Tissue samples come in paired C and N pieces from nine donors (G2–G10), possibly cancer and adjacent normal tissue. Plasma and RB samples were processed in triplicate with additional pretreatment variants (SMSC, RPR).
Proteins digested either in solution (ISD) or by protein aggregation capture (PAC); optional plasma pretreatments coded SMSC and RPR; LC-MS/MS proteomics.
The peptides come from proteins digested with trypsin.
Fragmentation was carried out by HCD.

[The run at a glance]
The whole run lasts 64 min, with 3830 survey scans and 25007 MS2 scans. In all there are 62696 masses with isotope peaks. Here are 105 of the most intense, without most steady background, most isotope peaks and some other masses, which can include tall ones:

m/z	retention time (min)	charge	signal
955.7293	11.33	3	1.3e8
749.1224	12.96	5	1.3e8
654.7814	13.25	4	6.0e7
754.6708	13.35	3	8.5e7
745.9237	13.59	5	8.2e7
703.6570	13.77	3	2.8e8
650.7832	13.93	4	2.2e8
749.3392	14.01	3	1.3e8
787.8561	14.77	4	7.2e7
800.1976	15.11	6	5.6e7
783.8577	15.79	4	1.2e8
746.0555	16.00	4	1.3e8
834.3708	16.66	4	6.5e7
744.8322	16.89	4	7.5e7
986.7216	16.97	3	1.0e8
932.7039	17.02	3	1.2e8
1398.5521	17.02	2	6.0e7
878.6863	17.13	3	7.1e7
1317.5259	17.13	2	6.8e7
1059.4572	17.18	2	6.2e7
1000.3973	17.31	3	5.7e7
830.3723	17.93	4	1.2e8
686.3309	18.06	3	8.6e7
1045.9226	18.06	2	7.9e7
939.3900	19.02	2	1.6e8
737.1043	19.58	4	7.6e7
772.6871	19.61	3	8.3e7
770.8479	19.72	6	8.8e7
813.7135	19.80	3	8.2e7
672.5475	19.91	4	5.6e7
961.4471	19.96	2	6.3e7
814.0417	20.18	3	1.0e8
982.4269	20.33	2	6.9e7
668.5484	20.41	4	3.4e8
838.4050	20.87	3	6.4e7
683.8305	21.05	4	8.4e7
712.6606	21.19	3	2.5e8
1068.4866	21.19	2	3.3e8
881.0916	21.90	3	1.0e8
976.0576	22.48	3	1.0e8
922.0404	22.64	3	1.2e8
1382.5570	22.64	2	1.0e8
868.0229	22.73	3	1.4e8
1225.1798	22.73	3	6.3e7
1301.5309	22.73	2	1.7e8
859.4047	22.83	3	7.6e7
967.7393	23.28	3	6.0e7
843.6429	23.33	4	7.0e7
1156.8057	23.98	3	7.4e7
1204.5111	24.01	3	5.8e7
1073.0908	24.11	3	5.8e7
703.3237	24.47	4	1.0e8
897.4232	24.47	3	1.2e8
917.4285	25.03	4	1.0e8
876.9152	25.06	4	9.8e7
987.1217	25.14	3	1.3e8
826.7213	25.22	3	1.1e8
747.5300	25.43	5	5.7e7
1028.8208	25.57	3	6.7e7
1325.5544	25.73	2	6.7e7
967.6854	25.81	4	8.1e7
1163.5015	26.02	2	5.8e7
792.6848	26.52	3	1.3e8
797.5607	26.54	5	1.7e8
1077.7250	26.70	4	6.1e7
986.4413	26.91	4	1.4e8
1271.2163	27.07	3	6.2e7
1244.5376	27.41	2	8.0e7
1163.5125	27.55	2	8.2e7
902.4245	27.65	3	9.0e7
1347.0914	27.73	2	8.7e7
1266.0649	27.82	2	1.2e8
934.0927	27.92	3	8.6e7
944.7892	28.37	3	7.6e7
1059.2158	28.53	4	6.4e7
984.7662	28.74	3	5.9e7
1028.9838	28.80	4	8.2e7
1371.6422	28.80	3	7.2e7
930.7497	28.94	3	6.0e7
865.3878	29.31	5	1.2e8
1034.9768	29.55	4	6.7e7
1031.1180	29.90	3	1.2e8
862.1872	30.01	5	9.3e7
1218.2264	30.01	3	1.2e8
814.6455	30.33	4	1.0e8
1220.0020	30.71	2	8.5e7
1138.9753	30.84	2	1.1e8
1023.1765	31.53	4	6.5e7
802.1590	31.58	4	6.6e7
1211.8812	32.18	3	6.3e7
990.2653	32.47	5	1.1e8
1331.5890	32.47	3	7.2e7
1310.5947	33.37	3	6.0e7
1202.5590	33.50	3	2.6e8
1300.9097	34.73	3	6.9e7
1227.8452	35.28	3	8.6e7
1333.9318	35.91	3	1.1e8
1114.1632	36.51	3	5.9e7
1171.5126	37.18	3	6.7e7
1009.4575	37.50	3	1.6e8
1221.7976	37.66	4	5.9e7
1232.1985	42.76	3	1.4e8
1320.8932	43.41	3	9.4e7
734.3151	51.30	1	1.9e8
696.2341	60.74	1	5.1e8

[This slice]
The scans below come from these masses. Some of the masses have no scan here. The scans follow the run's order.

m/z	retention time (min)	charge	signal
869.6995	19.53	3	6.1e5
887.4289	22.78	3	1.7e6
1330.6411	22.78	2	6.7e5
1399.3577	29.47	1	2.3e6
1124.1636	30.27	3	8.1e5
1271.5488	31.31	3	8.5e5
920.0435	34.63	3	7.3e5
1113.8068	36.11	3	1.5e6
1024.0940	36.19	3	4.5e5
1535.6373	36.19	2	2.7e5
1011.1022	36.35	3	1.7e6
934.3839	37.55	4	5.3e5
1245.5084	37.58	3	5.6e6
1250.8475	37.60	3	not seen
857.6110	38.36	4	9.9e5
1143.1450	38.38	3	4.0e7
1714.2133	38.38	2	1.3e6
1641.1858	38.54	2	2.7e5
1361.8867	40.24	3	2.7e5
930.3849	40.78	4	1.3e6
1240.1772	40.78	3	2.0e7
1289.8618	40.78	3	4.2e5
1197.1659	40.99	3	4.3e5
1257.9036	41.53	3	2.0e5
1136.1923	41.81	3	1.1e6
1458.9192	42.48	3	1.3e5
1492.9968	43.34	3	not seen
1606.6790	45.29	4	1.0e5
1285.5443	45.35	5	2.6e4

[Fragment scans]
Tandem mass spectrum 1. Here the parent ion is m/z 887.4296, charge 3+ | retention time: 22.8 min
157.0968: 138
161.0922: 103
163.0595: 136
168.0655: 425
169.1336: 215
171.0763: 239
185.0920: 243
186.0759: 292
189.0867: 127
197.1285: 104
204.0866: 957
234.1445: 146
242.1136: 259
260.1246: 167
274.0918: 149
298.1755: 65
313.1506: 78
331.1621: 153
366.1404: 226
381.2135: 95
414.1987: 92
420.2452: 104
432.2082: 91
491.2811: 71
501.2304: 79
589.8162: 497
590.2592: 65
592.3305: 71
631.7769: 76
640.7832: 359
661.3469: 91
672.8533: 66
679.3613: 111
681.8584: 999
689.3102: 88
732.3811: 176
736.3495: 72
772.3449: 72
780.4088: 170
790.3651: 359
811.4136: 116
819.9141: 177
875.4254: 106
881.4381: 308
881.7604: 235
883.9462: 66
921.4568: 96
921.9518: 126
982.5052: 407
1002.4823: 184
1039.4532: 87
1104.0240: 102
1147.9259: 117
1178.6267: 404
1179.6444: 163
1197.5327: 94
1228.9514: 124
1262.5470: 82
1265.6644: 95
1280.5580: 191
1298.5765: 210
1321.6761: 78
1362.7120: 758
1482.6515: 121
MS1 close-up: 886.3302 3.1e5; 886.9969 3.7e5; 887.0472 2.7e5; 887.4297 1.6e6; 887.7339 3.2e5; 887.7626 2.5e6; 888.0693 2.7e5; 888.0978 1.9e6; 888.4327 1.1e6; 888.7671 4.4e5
Match: TSAATSSTTSGSGTTPSPVTTTSTASVSK (confident, 99%)
Fragment assignments:
int PS-CO	157.0968
a2	161.0922
int PV-CO	169.1336
b2-H2O	171.0763
int PS	185.0920
b2	189.0867
int PV	197.1285
y2	234.1445
b3-H2O	242.1136
b3	260.1246
int PVT	298.1755
b4-H2O	313.1506
b4	331.1621
int PSPV	381.2135
b5-H2O	414.1987
y4	420.2452
b5	432.2082
y5	491.2811
b6-H2O	501.2304
y12^2	589.8162
y6	592.3305
y7-H2O	661.3469
y14-H2O^2	672.8533
y7	679.3613
y14^2	681.8584
b8-H2O	689.3102
y15^2	732.3811
y8	780.4088
y17^2	811.4136
precursor-NH3^3	881.7604
y10	982.5052
b12	1039.4532
y12	1178.6267
b14	1197.5327
y13	1265.6644
b15-H2O	1280.5580
b15	1298.5765
y14	1362.7120
b17	1482.6515

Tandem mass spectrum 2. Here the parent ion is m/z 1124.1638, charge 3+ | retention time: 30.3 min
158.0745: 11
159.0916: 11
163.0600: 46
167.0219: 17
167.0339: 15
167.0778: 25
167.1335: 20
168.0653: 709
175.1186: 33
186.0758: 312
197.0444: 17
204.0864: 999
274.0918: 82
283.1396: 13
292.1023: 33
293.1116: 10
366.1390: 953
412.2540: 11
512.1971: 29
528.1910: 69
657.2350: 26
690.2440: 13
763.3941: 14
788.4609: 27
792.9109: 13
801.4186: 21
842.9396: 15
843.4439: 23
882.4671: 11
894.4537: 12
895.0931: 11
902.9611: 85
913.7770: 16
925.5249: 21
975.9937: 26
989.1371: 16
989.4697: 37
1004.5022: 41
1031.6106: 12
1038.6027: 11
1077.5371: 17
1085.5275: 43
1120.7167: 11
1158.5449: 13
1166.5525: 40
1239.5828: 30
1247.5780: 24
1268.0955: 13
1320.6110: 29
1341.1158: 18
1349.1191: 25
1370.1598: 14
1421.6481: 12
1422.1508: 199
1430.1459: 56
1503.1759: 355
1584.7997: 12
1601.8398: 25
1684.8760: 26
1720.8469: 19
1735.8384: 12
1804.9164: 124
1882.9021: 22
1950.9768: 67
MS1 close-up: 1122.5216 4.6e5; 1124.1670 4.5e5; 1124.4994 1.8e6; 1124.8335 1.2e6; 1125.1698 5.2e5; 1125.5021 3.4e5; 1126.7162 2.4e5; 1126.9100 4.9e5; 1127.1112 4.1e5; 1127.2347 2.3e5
Match: SFNQSLHSLTQAIR carrying about 1769 Da of N-glycan of unsettled composition (probable, 90%)
Fragment assignments:
ox HexNAc-2H2O	168.0653
y1	175.1186
ox HexNAc-H2O	186.0758
ox HexNAc	204.0864
ox HexHexNAc	366.1390
ox HexHexNAcFuc	512.1971
ox Hex2HexNAc	528.1910
y7	788.4609
Y0^2	801.4186
Y1^2	902.9611
y8	925.5249
Y1+Fuc^2	975.9937
Y2^2	1004.5022
y9	1038.6027
Y2+Fuc^2	1077.5371
Y3^2	1085.5275
Y4^2	1166.5525
Y5^2	1247.5780
Y0	1601.8398
Y1	1804.9164
Y1+Fuc	1950.9768

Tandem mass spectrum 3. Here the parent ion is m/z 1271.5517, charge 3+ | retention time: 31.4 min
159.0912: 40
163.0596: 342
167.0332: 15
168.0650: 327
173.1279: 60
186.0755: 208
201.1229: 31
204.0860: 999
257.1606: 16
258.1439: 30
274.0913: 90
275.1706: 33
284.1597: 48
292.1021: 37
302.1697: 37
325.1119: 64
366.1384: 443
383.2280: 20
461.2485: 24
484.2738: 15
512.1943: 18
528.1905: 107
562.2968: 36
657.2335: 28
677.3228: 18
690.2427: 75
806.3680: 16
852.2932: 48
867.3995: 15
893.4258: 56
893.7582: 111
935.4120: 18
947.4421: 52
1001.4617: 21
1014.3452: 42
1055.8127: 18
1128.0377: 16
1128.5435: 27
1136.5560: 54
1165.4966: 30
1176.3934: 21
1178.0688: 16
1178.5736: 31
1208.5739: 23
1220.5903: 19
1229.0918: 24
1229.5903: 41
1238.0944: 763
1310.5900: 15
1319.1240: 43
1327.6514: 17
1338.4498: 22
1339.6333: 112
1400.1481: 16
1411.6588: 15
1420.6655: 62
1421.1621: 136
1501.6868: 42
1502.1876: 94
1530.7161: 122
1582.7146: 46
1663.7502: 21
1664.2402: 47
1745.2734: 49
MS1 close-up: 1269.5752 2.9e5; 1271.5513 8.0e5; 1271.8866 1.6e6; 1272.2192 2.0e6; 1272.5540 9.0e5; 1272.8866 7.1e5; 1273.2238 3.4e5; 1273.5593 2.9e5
Match: SITVTLGAHNITEEEDTWQK plus an N-glycan near 1541 Da; its composition is open (probable, 90%)
Fragment assignments:
W immonium	159.0912
ox HexNAc-2H2O	168.0650
a2	173.1279
ox HexNAc-H2O	186.0755
b2	201.1229
ox HexNAc	204.0860
y2-H2O	257.1606
y2-NH3	258.1439
y2	275.1706
b3-H2O	284.1597
b3	302.1697
ox HexHexNAc	366.1384
b4-H2O	383.2280
y3	461.2485
b5-H2O	484.2738
ox Hex2HexNAc	528.1905
y4	562.2968
y5	677.3228
y6	806.3680
Y2^3	893.4258
Y2^3 13C	893.7582
y7	935.4120
Y3^3	947.4421
Y4^3	1001.4617
Y0^2	1136.5560
y9	1165.4966
Y1^2	1238.0944
Y2^2	1339.6333
Y3^2	1420.6655
Y3^2 13C	1421.1621
Y4^2	1501.6868
Y4^2 13C	1502.1876
y13-H2O	1582.7146

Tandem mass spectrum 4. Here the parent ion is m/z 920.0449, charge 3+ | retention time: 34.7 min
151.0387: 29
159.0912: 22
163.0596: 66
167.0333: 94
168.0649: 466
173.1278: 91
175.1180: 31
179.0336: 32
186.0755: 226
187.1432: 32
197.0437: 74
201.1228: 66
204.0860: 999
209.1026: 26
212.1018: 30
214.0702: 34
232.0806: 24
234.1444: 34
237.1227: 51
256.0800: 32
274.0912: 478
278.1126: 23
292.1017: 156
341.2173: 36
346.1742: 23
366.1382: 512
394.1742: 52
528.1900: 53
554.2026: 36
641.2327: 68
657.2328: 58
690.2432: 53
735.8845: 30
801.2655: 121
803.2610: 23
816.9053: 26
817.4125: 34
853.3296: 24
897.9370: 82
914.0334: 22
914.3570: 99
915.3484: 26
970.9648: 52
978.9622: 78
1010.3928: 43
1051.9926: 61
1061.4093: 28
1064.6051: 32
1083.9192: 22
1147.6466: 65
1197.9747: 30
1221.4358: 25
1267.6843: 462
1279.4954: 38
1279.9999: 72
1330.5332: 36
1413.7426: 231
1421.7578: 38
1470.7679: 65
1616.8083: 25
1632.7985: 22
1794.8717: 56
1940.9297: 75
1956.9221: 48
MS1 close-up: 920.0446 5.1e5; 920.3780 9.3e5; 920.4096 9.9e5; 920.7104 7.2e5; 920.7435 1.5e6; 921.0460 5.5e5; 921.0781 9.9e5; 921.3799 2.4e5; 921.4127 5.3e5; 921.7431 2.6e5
Match: VTYNNFSWHASTEC[+57.0215]FLC[+57.0215]SC[+57.0215]C[+57.0215]SK (probable, 90%)
Fragment assignments:
W immonium	159.0912
a2	173.1278
b2	201.1228
y2	234.1444
b3-H2O	346.1742
y3	394.1742
y4	554.2026
y5	641.2327
y6	801.2655
y20^3	853.3296
precursor-H2O^3	914.0334
y7	914.3570
y16^2	1010.3928
y8	1061.4093
y17^2	1083.9192
y19^2	1197.9747
y9	1221.4358
y20^2	1279.4954
y20^2 13C	1279.9999

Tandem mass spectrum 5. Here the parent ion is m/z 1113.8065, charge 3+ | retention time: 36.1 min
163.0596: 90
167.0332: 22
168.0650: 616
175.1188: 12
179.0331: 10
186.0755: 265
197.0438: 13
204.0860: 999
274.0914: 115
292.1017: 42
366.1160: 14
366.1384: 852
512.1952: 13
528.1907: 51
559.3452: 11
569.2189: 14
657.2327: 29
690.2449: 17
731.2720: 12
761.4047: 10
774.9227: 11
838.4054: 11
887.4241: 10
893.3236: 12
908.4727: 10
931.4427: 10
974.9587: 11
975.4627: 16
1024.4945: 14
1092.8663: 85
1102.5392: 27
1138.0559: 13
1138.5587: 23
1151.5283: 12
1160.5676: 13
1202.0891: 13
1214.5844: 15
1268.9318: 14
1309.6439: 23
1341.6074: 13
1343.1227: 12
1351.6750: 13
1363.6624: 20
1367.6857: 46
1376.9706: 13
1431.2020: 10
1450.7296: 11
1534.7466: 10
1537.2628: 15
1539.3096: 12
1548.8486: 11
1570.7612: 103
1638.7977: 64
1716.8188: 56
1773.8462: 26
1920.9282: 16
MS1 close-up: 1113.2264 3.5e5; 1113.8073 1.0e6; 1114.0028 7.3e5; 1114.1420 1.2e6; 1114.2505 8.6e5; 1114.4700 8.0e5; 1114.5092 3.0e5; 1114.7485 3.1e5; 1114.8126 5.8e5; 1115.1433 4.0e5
Match: NMTLFSDLVAEK with an N-glycan of about 1972 Da, composition not settled (probable, 90%)
Fragment assignments:
ox HexNAc-2H2O	168.0650
ox HexNAc-H2O	186.0755
ox HexNAc	204.0860
ox HexHexNAc	366.1384
ox HexHexNAcFuc	512.1952
ox Hex2HexNAc	528.1907
y5	559.3452
y7	761.4047
Y2^2	887.4241
y8	908.4727
Y0	1367.6857
Y1	1570.7612
Y1+Fuc	1716.8188
Y2	1773.8462

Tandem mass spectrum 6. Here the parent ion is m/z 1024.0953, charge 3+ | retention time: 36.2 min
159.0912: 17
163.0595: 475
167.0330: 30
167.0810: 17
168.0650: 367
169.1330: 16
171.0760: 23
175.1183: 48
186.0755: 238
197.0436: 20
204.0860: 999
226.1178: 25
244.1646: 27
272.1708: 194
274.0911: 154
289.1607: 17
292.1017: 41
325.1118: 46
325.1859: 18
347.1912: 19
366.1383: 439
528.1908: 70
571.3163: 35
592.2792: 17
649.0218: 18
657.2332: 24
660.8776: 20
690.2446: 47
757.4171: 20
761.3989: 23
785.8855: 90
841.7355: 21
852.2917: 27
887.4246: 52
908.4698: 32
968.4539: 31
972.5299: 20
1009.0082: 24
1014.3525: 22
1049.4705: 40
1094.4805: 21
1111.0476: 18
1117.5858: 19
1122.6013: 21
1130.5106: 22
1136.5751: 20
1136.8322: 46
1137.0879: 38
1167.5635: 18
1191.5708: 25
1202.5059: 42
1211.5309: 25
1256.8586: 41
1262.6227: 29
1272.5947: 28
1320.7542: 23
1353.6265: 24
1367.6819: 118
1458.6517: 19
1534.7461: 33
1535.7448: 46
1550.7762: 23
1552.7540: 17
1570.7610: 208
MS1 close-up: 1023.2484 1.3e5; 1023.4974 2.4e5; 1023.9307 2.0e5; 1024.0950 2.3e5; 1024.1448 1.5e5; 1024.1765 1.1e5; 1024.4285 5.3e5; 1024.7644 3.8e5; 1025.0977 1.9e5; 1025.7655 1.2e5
Match: NMTLFSDLVAEK carrying about 1703 Da of N-glycan of unsettled composition (probable, 90%)
Fragment assignments:
ox HexNAc-2H2O	168.0650
ox HexNAc-H2O	186.0755
ox HexNAc	204.0860
y3	347.1912
ox HexHexNAc	366.1383
ox Hex2HexNAc	528.1908
y7	761.3989
Y1^2	785.8855
Y2^2	887.4246
y8	908.4698
Y3^2	968.4539
Y4^2	1049.4705
y10	1122.6013
Y5^2	1130.5106
Y0	1367.6819
Y1	1570.7610

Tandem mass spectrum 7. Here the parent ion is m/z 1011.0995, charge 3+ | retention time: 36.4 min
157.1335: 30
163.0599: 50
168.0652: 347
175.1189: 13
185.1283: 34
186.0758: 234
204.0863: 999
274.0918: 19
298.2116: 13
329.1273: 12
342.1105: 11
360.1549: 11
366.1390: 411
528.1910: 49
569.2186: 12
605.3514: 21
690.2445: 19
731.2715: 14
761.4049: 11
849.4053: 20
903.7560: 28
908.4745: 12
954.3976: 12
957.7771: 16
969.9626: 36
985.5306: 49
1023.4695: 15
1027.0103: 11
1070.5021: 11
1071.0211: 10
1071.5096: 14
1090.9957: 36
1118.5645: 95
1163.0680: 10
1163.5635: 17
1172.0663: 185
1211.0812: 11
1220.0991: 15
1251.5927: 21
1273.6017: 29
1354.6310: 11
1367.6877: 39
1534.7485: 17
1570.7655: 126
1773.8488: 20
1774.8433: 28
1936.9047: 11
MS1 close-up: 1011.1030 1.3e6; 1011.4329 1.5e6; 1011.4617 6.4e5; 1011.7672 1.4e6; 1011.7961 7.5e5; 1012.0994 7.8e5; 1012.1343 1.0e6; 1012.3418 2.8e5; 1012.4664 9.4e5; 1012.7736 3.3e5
Match: no peptide assigned

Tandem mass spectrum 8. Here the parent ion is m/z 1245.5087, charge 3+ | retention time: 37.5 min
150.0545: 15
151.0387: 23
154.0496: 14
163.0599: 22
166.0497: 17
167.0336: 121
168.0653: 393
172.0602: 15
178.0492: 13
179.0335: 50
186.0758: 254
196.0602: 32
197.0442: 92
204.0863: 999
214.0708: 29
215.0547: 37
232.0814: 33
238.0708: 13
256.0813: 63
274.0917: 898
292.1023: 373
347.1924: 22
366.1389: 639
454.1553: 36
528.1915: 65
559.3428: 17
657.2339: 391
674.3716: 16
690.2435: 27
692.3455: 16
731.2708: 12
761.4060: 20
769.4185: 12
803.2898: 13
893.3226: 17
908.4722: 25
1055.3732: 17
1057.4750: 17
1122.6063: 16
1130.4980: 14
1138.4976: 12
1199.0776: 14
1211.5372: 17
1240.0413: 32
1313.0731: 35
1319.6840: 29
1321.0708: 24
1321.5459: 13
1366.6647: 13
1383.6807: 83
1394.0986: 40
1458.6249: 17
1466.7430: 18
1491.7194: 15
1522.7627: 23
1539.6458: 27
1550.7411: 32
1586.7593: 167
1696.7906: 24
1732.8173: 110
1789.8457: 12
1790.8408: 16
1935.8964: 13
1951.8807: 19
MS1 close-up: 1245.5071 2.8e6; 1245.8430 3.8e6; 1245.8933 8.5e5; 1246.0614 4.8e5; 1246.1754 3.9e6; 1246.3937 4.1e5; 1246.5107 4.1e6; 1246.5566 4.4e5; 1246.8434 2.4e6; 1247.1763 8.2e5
Match: N[+2350.8304]M[+15.9949]TLFSDLVAEK (probable, 90%)
Fragment assignments:
ox HexNAc-2H2O	168.0653
ox HexNAc-H2O	186.0758
ox HexNAc	204.0863
ox NeuAc-H2O	274.0917
ox NeuAc	292.1023
y3	347.1924
ox HexHexNAc	366.1389
ox Hex2HexNAc	528.1915
y5	559.3428
ox HexHexNAcNeuAc	657.2339
y6	674.3716
Y0^2	692.3455
y7	761.4060
y8	908.4722
Y4^2	1057.4750
y10	1122.6063
Y5^2	1138.4976
Y0	1383.6807
Y1	1586.7593
Y1+Fuc	1732.8173
Y2	1789.8457
Y2 13C	1790.8408
Y2+Fuc	1935.8964
Y3	1951.8807

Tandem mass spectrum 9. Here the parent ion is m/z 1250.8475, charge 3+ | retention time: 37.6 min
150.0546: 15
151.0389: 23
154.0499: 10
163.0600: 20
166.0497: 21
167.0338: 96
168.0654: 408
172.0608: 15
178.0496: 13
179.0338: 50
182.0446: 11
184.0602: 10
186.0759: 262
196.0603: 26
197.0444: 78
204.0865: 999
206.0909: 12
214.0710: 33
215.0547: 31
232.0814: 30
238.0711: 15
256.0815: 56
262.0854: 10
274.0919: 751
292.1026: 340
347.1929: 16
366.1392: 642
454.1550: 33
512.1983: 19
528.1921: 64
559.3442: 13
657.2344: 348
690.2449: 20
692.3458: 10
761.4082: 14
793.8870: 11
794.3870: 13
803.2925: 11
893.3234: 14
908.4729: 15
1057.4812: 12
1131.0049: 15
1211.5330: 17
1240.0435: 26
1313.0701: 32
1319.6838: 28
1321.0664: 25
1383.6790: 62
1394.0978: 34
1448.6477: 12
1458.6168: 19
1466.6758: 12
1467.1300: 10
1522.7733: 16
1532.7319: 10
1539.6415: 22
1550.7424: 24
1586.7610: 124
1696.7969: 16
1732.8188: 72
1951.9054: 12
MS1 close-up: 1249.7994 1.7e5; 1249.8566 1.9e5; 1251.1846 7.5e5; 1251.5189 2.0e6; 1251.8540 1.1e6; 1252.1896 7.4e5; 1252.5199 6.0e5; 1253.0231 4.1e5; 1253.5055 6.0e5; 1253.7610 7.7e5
Match: NM[+15.9949]TLFSDLVAEK, glycosylated (about 2367 Da of glycan, composition uncertain) (probable, 90%)
Fragment assignments:
ox HexNAc-2H2O	168.0654
ox HexNAc-H2O	186.0759
ox HexNAc	204.0865
b2	262.0854
ox NeuAc-H2O	274.0919
ox NeuAc	292.1026
y3	347.1929
ox HexHexNAc	366.1392
ox Hex2HexNAc	528.1921
y5	559.3442
ox HexHexNAcNeuAc	657.2344
Y0^2	692.3458
y7	761.4082
Y1^2	793.8870
Y1^2 13C	794.3870
y8	908.4729
Y4^2	1057.4812
Y0	1383.6790
Y1	1586.7610
Y3	1951.9054

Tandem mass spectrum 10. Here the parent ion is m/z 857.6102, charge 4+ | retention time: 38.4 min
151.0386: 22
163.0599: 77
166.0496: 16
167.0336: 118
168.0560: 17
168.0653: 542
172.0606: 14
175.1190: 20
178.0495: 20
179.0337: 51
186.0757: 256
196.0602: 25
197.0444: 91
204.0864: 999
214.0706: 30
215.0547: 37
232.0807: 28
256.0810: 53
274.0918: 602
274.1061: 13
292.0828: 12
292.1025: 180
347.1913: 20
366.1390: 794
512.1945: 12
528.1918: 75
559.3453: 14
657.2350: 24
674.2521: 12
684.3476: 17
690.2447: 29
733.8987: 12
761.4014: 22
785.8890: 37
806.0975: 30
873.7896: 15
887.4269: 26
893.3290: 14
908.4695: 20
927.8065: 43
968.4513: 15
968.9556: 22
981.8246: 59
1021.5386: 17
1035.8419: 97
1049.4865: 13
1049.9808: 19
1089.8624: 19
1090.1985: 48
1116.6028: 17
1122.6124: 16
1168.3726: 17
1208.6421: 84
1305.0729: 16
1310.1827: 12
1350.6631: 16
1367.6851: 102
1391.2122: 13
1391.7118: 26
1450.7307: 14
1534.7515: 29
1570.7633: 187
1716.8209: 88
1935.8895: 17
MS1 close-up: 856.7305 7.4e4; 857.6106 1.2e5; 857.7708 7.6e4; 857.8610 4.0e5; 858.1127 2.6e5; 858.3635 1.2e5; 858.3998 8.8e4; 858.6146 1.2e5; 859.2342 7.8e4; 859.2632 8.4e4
Match: N[+2059.7349]MTLFSDLVAEK (probable, 90%)
Fragment assignments:
ox HexNAc-2H2O	168.0653
ox HexNAc-H2O	186.0757
ox HexNAc	204.0864
ox NeuAc-H2O	274.0918
ox NeuAc	292.1025
y3	347.1913
ox HexHexNAc	366.1390
ox HexHexNAcFuc	512.1945
ox Hex2HexNAc	528.1918
y5	559.3453
ox HexHexNAcNeuAc	657.2350
Y0^2	684.3476
y7	761.4014
Y1^2	785.8890
Y2^2	887.4269
y8	908.4695
Y3^2	968.4513
Y3^2 13C	968.9556
Y4^2	1049.4865
Y4^2 13C	1049.9808
y10	1122.6124
Y0	1367.6851
Y1	1570.7633
Y1+Fuc	1716.8209
Y3	1935.8895

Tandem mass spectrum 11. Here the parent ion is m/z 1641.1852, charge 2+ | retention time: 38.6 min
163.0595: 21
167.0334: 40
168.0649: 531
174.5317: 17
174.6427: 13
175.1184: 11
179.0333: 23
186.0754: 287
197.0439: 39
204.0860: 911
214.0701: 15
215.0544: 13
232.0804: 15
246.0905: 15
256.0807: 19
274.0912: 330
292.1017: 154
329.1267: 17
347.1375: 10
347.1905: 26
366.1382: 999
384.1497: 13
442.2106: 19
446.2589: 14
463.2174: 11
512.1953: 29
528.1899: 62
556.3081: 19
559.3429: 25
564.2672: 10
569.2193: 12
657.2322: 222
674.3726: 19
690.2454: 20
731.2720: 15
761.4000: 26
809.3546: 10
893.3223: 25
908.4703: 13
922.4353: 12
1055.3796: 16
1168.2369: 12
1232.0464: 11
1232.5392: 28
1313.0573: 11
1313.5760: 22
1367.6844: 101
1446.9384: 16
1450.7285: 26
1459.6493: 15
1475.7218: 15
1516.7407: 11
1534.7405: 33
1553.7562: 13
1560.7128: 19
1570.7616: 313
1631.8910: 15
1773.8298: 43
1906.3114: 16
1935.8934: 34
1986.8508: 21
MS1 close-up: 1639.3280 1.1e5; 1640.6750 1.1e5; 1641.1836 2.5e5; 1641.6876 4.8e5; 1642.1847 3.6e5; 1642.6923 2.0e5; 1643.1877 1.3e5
Match: NMTLFSDLVAEK with an N-glycan of about 1914 Da, composition not settled (probable, 90%)
Fragment assignments:
ox HexNAc-2H2O	168.0649
ox HexNAc-H2O	186.0754
ox HexNAc	204.0860
b2	246.0905
ox NeuAc-H2O	274.0912
ox NeuAc	292.1017
b3-H2O	329.1267
b3	347.1375
y3	347.1905
ox HexHexNAc	366.1382
b4-H2O	442.2106
y4	446.2589
int LFSD	463.2174
ox Hex2HexNAc	528.1899
y5	559.3429
ox HexHexNAcNeuAc	657.2322
y6	674.3726
y7	761.4000
b7	809.3546
y8	908.4703
b8	922.4353
Y0	1367.6844
Y1	1570.7616
Y2	1773.8298
Y3	1935.8934

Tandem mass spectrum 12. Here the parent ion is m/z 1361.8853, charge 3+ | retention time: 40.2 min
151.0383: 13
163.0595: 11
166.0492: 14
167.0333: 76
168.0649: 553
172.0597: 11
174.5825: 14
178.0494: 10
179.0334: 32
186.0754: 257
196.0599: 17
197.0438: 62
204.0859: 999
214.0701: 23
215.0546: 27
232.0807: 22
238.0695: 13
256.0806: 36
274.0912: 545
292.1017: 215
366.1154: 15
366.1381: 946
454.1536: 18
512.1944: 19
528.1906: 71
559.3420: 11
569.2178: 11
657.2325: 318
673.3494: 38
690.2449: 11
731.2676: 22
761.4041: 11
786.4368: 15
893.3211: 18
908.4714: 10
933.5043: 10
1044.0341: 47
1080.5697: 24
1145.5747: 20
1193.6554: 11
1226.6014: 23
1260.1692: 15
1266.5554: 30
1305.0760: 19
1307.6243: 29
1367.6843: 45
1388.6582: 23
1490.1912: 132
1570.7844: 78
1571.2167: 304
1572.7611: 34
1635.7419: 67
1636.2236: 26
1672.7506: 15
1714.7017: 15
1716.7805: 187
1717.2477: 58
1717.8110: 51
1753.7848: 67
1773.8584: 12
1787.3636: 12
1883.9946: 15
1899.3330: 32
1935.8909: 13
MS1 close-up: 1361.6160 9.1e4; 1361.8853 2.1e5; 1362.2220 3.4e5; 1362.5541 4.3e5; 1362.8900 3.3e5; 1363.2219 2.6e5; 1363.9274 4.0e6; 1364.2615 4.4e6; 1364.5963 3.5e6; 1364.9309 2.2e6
Match: N[+2715.9626]MTLFSDLVAEK (probable, 90%)
Fragment assignments:
ox HexNAc-2H2O	168.0649
ox HexNAc-H2O	186.0754
ox HexNAc	204.0859
ox NeuAc-H2O	274.0912
ox NeuAc	292.1017
ox HexHexNAc	366.1381
ox HexHexNAcFuc	512.1944
ox Hex2HexNAc	528.1906
y5	559.3420
ox HexHexNAcNeuAc	657.2325
y7	761.4041
y8	908.4714
Y0	1367.6843
Y1	1570.7844
Y2	1773.8584
Y3	1935.8909

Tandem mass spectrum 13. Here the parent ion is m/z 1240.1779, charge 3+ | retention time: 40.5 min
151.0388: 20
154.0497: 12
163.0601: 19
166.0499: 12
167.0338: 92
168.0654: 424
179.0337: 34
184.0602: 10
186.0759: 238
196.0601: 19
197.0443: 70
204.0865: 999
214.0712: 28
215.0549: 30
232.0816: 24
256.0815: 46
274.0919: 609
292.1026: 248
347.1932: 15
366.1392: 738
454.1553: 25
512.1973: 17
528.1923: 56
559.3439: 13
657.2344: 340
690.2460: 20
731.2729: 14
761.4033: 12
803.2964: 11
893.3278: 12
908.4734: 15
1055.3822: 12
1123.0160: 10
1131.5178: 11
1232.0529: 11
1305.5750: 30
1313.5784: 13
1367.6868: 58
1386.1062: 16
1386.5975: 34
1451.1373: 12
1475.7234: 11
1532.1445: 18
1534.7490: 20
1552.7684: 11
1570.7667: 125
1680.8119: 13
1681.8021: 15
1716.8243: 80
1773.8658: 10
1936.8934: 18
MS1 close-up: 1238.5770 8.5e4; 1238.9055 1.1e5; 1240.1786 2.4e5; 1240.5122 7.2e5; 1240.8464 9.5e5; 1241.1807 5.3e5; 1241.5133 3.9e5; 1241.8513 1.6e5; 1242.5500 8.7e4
Match: N[+2350.8304]MTLFSDLVAEK (probable, 90%)
Fragment assignments:
ox HexNAc-2H2O	168.0654
ox HexNAc-H2O	186.0759
ox HexNAc	204.0865
ox NeuAc-H2O	274.0919
ox NeuAc	292.1026
y3	347.1932
ox HexHexNAc	366.1392
ox HexHexNAcFuc	512.1973
ox Hex2HexNAc	528.1923
y5	559.3439
ox HexHexNAcNeuAc	657.2344
y7	761.4033
y8	908.4734
Y0	1367.6868
Y1	1570.7667
Y1+Fuc	1716.8243
Y2	1773.8658

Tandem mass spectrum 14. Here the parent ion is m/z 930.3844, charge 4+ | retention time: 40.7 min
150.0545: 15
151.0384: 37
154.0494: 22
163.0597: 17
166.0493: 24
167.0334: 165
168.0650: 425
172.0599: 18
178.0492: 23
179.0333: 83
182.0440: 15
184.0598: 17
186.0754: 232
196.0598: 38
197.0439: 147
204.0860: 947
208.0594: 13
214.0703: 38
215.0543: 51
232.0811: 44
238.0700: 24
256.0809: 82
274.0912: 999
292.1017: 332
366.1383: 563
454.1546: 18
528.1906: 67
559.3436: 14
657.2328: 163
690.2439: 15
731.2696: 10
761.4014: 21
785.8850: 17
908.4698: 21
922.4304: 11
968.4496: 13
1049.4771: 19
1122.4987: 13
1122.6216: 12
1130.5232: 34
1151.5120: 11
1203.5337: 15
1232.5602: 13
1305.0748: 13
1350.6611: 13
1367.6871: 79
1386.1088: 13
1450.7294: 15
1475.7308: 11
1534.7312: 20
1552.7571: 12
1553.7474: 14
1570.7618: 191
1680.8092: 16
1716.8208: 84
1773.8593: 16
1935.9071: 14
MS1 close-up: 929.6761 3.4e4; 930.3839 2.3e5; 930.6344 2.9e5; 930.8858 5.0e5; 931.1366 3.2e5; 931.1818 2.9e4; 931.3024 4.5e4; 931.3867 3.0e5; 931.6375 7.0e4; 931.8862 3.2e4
Match: N[+2350.8304]MTLFSDLVAEK (probable, 90%)
Fragment assignments:
ox HexNAc-2H2O	168.0650
ox HexNAc-H2O	186.0754
ox HexNAc	204.0860
ox NeuAc-H2O	274.0912
ox NeuAc	292.1017
ox HexHexNAc	366.1383
ox Hex2HexNAc	528.1906
y5	559.3436
ox HexHexNAcNeuAc	657.2328
y7	761.4014
Y1^2	785.8850
y8	908.4698
b8	922.4304
Y3^2	968.4496
Y4^2	1049.4771
Y0	1367.6871
Y1	1570.7618
Y1+Fuc	1716.8208
Y3	1935.9071

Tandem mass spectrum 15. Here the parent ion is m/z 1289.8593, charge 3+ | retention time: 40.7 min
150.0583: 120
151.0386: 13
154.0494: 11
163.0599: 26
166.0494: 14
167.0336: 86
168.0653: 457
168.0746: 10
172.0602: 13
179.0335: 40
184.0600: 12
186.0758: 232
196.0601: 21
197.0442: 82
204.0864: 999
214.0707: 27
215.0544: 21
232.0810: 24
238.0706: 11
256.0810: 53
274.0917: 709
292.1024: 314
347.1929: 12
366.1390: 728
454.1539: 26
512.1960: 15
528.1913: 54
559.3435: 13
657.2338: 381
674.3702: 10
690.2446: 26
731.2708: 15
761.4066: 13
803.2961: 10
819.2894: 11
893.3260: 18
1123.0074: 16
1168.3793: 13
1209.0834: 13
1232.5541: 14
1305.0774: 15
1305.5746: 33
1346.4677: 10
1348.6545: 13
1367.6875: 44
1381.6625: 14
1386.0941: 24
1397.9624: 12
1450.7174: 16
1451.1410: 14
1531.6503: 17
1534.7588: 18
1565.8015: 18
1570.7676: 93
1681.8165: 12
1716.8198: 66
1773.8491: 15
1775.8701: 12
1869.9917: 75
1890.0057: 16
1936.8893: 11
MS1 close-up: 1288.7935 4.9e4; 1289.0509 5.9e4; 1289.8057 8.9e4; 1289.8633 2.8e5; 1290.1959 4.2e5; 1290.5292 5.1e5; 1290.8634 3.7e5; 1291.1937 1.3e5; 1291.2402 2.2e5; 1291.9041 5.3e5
Match: NMTLFSDLVAEK with an N-glycan of about 2499 Da, composition not settled, taking the precursor as the M+1 isotope peak (probable, 90%)
Fragment assignments:
ox HexNAc-2H2O	168.0653
ox HexNAc-H2O	186.0758
ox HexNAc	204.0864
y3	347.1929
ox HexHexNAc	366.1390
ox HexHexNAcFuc	512.1960
ox Hex2HexNAc	528.1913
y5	559.3435
y6	674.3702
y7	761.4066
Y0	1367.6875
Y1	1570.7676
Y1+Fuc	1716.8198
Y2	1773.8491

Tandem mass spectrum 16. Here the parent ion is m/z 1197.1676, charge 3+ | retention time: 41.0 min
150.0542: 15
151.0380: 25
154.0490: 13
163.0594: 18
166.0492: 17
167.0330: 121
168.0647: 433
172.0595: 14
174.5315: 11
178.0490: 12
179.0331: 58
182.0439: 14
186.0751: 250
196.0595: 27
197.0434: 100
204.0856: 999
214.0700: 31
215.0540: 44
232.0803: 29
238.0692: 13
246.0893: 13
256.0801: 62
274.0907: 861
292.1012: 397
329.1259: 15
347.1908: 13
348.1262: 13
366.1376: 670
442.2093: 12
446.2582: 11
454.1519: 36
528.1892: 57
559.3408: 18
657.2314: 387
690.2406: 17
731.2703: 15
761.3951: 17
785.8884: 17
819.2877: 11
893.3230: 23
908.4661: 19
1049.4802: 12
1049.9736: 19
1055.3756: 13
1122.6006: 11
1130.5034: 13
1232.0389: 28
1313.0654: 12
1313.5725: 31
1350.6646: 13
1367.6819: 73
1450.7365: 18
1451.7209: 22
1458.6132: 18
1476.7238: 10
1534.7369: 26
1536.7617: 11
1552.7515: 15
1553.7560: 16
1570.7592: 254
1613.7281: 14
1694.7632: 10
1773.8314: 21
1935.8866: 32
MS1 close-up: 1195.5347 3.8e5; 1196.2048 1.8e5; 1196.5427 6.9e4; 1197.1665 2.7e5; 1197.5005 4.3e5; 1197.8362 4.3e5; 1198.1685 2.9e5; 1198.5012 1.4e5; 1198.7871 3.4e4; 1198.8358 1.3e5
Match: NMTLFSDLVAEK, glycosylated (about 2222 Da of glycan, composition uncertain) (probable, 90%)
Fragment assignments:
ox HexNAc-2H2O	168.0647
ox HexNAc-H2O	186.0751
ox HexNAc	204.0856
b2	246.0893
ox NeuAc-H2O	274.0907
ox NeuAc	292.1012
b3-H2O	329.1259
y3	347.1908
ox HexHexNAc	366.1376
b4-H2O	442.2093
y4	446.2582
ox Hex2HexNAc	528.1892
y5	559.3408
ox HexHexNAcNeuAc	657.2314
y7	761.3951
Y1^2	785.8884
y8	908.4661
Y4^2	1049.4802
Y4^2 13C	1049.9736
y10	1122.6006
Y5^2	1130.5034
Y0	1367.6819
Y1	1570.7592
Y2	1773.8314
Y3	1935.8866

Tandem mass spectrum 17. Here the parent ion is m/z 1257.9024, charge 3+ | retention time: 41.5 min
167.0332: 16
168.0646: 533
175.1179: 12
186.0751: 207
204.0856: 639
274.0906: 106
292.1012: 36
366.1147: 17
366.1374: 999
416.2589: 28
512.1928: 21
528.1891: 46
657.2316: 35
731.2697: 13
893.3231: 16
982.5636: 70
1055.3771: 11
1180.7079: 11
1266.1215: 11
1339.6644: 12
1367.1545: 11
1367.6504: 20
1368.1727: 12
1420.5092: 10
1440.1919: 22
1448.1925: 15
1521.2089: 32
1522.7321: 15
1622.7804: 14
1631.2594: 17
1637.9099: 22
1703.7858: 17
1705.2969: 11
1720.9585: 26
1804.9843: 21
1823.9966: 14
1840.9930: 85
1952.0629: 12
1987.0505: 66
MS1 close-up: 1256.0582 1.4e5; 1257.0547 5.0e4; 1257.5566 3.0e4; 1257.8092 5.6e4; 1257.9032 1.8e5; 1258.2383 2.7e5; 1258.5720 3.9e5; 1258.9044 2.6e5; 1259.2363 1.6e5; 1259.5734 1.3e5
Match: NLTEVVPQLLDQLR, glycosylated (about 2134 Da of glycan, composition uncertain) (probable, 90%)
Fragment assignments:
ox HexNAc-2H2O	168.0646
y1	175.1179
ox HexNAc-H2O	186.0751
ox HexNAc	204.0856
ox HexHexNAc	366.1374
y3	416.2589
ox HexHexNAcFuc	512.1928
ox Hex2HexNAc	528.1891
y8	982.5636
y10	1180.7079
Y0	1637.9099
Y1	1840.9930
Y1+Fuc	1987.0505

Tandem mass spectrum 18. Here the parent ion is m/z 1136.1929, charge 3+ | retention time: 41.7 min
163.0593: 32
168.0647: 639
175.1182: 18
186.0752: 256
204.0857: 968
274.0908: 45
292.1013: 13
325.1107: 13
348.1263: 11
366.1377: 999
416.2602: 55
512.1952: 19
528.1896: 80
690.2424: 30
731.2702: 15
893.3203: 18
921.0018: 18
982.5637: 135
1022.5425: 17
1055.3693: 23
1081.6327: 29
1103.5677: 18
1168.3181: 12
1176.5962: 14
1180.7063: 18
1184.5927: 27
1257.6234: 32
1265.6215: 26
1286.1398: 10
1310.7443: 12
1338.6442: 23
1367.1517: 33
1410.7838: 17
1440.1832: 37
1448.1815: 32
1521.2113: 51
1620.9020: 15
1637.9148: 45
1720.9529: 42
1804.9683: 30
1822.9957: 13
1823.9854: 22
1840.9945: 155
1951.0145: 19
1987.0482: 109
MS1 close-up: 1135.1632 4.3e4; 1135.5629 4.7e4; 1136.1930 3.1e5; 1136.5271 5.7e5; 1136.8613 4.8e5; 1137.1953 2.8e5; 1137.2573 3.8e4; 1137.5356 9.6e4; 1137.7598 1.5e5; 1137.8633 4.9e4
Match: NLTEVVPQLLDQLR plus an N-glycan near 1769 Da; its composition is open (probable, 90%)
Fragment assignments:
ox HexNAc-2H2O	168.0647
y1	175.1182
ox HexNAc-H2O	186.0752
ox HexNAc	204.0857
ox HexHexNAc	366.1377
y3	416.2602
ox HexHexNAcFuc	512.1952
ox Hex2HexNAc	528.1896
Y1^2	921.0018
y8	982.5637
Y2^2	1022.5425
y9	1081.6327
Y3^2	1103.5677
y10	1180.7063
Y4^2	1184.5927
Y5^2	1265.6215
y12	1410.7838
Y0	1637.9148
Y1	1840.9945
Y1+Fuc	1987.0482

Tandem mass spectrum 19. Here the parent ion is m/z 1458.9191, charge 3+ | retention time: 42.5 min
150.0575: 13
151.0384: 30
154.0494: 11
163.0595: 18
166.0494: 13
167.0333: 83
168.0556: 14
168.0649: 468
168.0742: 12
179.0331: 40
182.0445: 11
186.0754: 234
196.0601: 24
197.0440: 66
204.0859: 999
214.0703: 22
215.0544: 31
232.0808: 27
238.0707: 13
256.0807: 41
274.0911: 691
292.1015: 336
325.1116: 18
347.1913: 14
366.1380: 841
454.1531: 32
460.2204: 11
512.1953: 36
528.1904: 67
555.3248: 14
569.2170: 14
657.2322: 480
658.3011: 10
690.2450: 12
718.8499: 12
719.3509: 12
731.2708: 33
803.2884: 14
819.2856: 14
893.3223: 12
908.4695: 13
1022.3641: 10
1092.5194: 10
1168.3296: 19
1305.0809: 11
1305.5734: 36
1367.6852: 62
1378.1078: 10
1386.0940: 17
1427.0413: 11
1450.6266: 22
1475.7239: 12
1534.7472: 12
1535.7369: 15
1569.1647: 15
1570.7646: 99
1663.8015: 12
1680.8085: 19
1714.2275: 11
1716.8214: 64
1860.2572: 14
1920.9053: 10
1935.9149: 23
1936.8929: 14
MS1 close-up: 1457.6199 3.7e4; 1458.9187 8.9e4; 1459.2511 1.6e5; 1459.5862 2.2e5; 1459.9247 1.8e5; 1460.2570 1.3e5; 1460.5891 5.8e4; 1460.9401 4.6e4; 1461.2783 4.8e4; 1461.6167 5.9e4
Match: N[+3007.0580]MTLFSDLVAEK (probable, 90%)
Fragment assignments:
ox HexNAc-2H2O	168.0649
ox HexNAc-H2O	186.0754
ox HexNAc	204.0859
ox NeuAc-H2O	274.0911
ox NeuAc	292.1015
y3	347.1913
ox HexHexNAc	366.1380
b4	460.2204
ox HexHexNAcFuc	512.1953
ox Hex2HexNAc	528.1904
ox HexHexNAcNeuAc	657.2322
y8	908.4695
b10	1092.5194
Y0	1367.6852
Y1	1570.7646
Y1+Fuc	1716.8214
Y3	1935.9149

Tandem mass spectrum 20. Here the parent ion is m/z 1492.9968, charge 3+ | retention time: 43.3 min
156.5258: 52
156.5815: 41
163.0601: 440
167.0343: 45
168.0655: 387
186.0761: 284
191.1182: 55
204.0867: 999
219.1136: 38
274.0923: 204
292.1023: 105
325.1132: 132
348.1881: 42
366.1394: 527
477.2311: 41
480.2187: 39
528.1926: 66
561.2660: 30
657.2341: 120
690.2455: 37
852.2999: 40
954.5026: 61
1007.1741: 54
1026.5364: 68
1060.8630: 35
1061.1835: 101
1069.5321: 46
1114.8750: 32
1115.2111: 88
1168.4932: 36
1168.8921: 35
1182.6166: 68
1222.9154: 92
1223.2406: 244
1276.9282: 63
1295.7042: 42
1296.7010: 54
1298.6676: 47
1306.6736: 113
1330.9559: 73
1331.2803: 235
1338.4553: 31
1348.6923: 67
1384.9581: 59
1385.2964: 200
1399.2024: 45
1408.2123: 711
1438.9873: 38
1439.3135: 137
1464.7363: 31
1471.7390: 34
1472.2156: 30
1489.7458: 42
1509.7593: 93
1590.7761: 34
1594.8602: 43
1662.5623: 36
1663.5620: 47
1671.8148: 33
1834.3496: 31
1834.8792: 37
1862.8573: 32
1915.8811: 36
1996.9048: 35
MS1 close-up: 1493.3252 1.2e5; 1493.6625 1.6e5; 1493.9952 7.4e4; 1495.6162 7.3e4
Match: AFENVTDLQWLILDHNLLENSK plus an N-glycan near 1865 Da; its composition is open (probable, 90%)
Fragment assignments:
ox HexNAc-2H2O	168.0655
ox HexNAc-H2O	186.0761
a2	191.1182
ox HexNAc	204.0867
b2	219.1136
y3	348.1881
ox HexHexNAc	366.1394
y4	477.2311
int LDHN	480.2187
ox Hex2HexNAc	528.1926
b5	561.2660
y8	954.5026
y17^2	1026.5364
Y3^3	1060.8630
y9	1069.5321
Y4^3	1114.8750
Y4^3 13C	1115.2111
Y5^3	1168.8921
y10	1182.6166
y11	1295.7042
y11 13C	1296.7010
Y0^2	1306.6736
Y1^2	1408.2123
Y2^2	1509.7593
Y3^2	1590.7761
y13	1594.8602
Y4^2	1671.8148

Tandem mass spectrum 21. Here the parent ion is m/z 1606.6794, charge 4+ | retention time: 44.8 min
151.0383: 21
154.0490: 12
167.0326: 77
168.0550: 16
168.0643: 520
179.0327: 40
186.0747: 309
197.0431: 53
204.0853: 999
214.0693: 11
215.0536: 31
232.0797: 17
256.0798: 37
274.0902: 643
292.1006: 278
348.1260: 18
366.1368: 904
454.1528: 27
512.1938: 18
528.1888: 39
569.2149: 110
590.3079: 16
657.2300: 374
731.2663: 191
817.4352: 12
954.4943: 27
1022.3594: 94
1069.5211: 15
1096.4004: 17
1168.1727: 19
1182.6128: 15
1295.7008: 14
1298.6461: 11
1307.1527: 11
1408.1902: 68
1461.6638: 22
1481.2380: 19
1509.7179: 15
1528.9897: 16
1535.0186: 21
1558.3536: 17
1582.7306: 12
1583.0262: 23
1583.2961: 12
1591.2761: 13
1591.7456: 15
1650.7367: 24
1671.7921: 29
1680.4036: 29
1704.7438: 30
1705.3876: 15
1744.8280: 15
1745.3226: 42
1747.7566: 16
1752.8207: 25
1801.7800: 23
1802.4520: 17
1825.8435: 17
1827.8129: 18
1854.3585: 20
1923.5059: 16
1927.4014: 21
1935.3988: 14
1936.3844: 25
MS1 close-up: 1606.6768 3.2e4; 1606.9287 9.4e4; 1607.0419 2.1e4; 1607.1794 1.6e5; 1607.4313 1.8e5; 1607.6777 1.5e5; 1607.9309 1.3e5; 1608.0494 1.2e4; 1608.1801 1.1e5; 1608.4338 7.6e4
Match: AFENVTDLQWLILDHNLLENSK, glycosylated (about 3809 Da of glycan, composition uncertain), taking the precursor as the M+2 isotope peak (probable, 90%)
Fragment assignments:
ox HexNAc-2H2O	168.0643
ox HexNAc-H2O	186.0747
ox HexNAc	204.0853
ox NeuAc-H2O	274.0902
ox NeuAc	292.1006
ox HexHexNAc	366.1368
ox HexHexNAcFuc	512.1938
ox Hex2HexNAc	528.1888
y5	590.3079
ox HexHexNAcNeuAc	657.2300
y7	817.4352
y8	954.4943
y9	1069.5211
y10	1182.6128
y11	1295.7008
Y1^2	1408.1902
Y1+Fuc^2	1481.2380
Y4^2	1671.7921
Y5^2	1752.8207

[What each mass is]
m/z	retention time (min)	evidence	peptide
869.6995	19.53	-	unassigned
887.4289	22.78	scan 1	TSAATSSTTSGSGTTPSPVTTTSTASVSK
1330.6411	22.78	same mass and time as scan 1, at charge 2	TSAATSSTTSGSGTTPSPVTTTSTASVSK
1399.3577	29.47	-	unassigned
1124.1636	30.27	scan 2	SFNQSLHSLTQAIR plus an N-glycan near 1769 Da; its composition is open
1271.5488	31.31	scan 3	SITVTLGAHNITEEEDTWQK carrying about 1541 Da of N-glycan of unsettled composition
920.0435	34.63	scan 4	VTYNNFSWHASTEC[+57.0215]FLC[+57.0215]SC[+57.0215]C[+57.0215]SK
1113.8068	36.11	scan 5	NMTLFSDLVAEK with an N-glycan of about 1972 Da, composition not settled
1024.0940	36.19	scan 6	NMTLFSDLVAEK carrying about 1703 Da of N-glycan of unsettled composition
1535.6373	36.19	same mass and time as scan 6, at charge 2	NMTLFSDLVAEK, glycosylated (about 1703 Da of glycan, composition uncertain)
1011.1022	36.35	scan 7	unassigned
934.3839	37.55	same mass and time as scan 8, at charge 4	N[+2350.8304]M[+15.9949]TLFSDLVAEK
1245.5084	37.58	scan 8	N[+2350.8304]M[+15.9949]TLFSDLVAEK
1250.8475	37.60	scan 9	NM[+15.9949]TLFSDLVAEK, glycosylated (about 2367 Da of glycan, composition uncertain)
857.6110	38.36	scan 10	N[+2059.7349]MTLFSDLVAEK
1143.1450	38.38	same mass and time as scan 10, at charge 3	N[+2059.7349]MTLFSDLVAEK
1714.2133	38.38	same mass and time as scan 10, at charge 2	N[+2059.7349]MTLFSDLVAEK
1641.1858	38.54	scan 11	NMTLFSDLVAEK with an N-glycan of about 1914 Da, composition not settled
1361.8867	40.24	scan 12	N[+2715.9626]MTLFSDLVAEK
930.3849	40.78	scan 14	N[+2350.8304]MTLFSDLVAEK
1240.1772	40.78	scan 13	N[+2350.8304]MTLFSDLVAEK
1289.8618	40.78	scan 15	NMTLFSDLVAEK carrying about 2499 Da of N-glycan of unsettled composition, taking the precursor as the M+1 isotope peak
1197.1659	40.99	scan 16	NMTLFSDLVAEK plus an N-glycan near 2222 Da; its composition is open
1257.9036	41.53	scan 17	NLTEVVPQLLDQLR plus an N-glycan near 2134 Da; its composition is open
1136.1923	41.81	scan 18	NLTEVVPQLLDQLR carrying about 1769 Da of N-glycan of unsettled composition
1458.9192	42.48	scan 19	N[+3007.0580]MTLFSDLVAEK
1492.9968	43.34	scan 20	AFENVTDLQWLILDHNLLENSK, glycosylated (about 1865 Da of glycan, composition uncertain)
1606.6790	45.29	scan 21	AFENVTDLQWLILDHNLLENSK with an N-glycan of about 3809 Da, composition not settled, taking the precursor as the M+2 isotope peak
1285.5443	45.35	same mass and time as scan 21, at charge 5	AFENVTDLQWLILDHNLLENSK with an N-glycan of about 3809 Da, composition not settled, taking the precursor as the M+2 isotope peak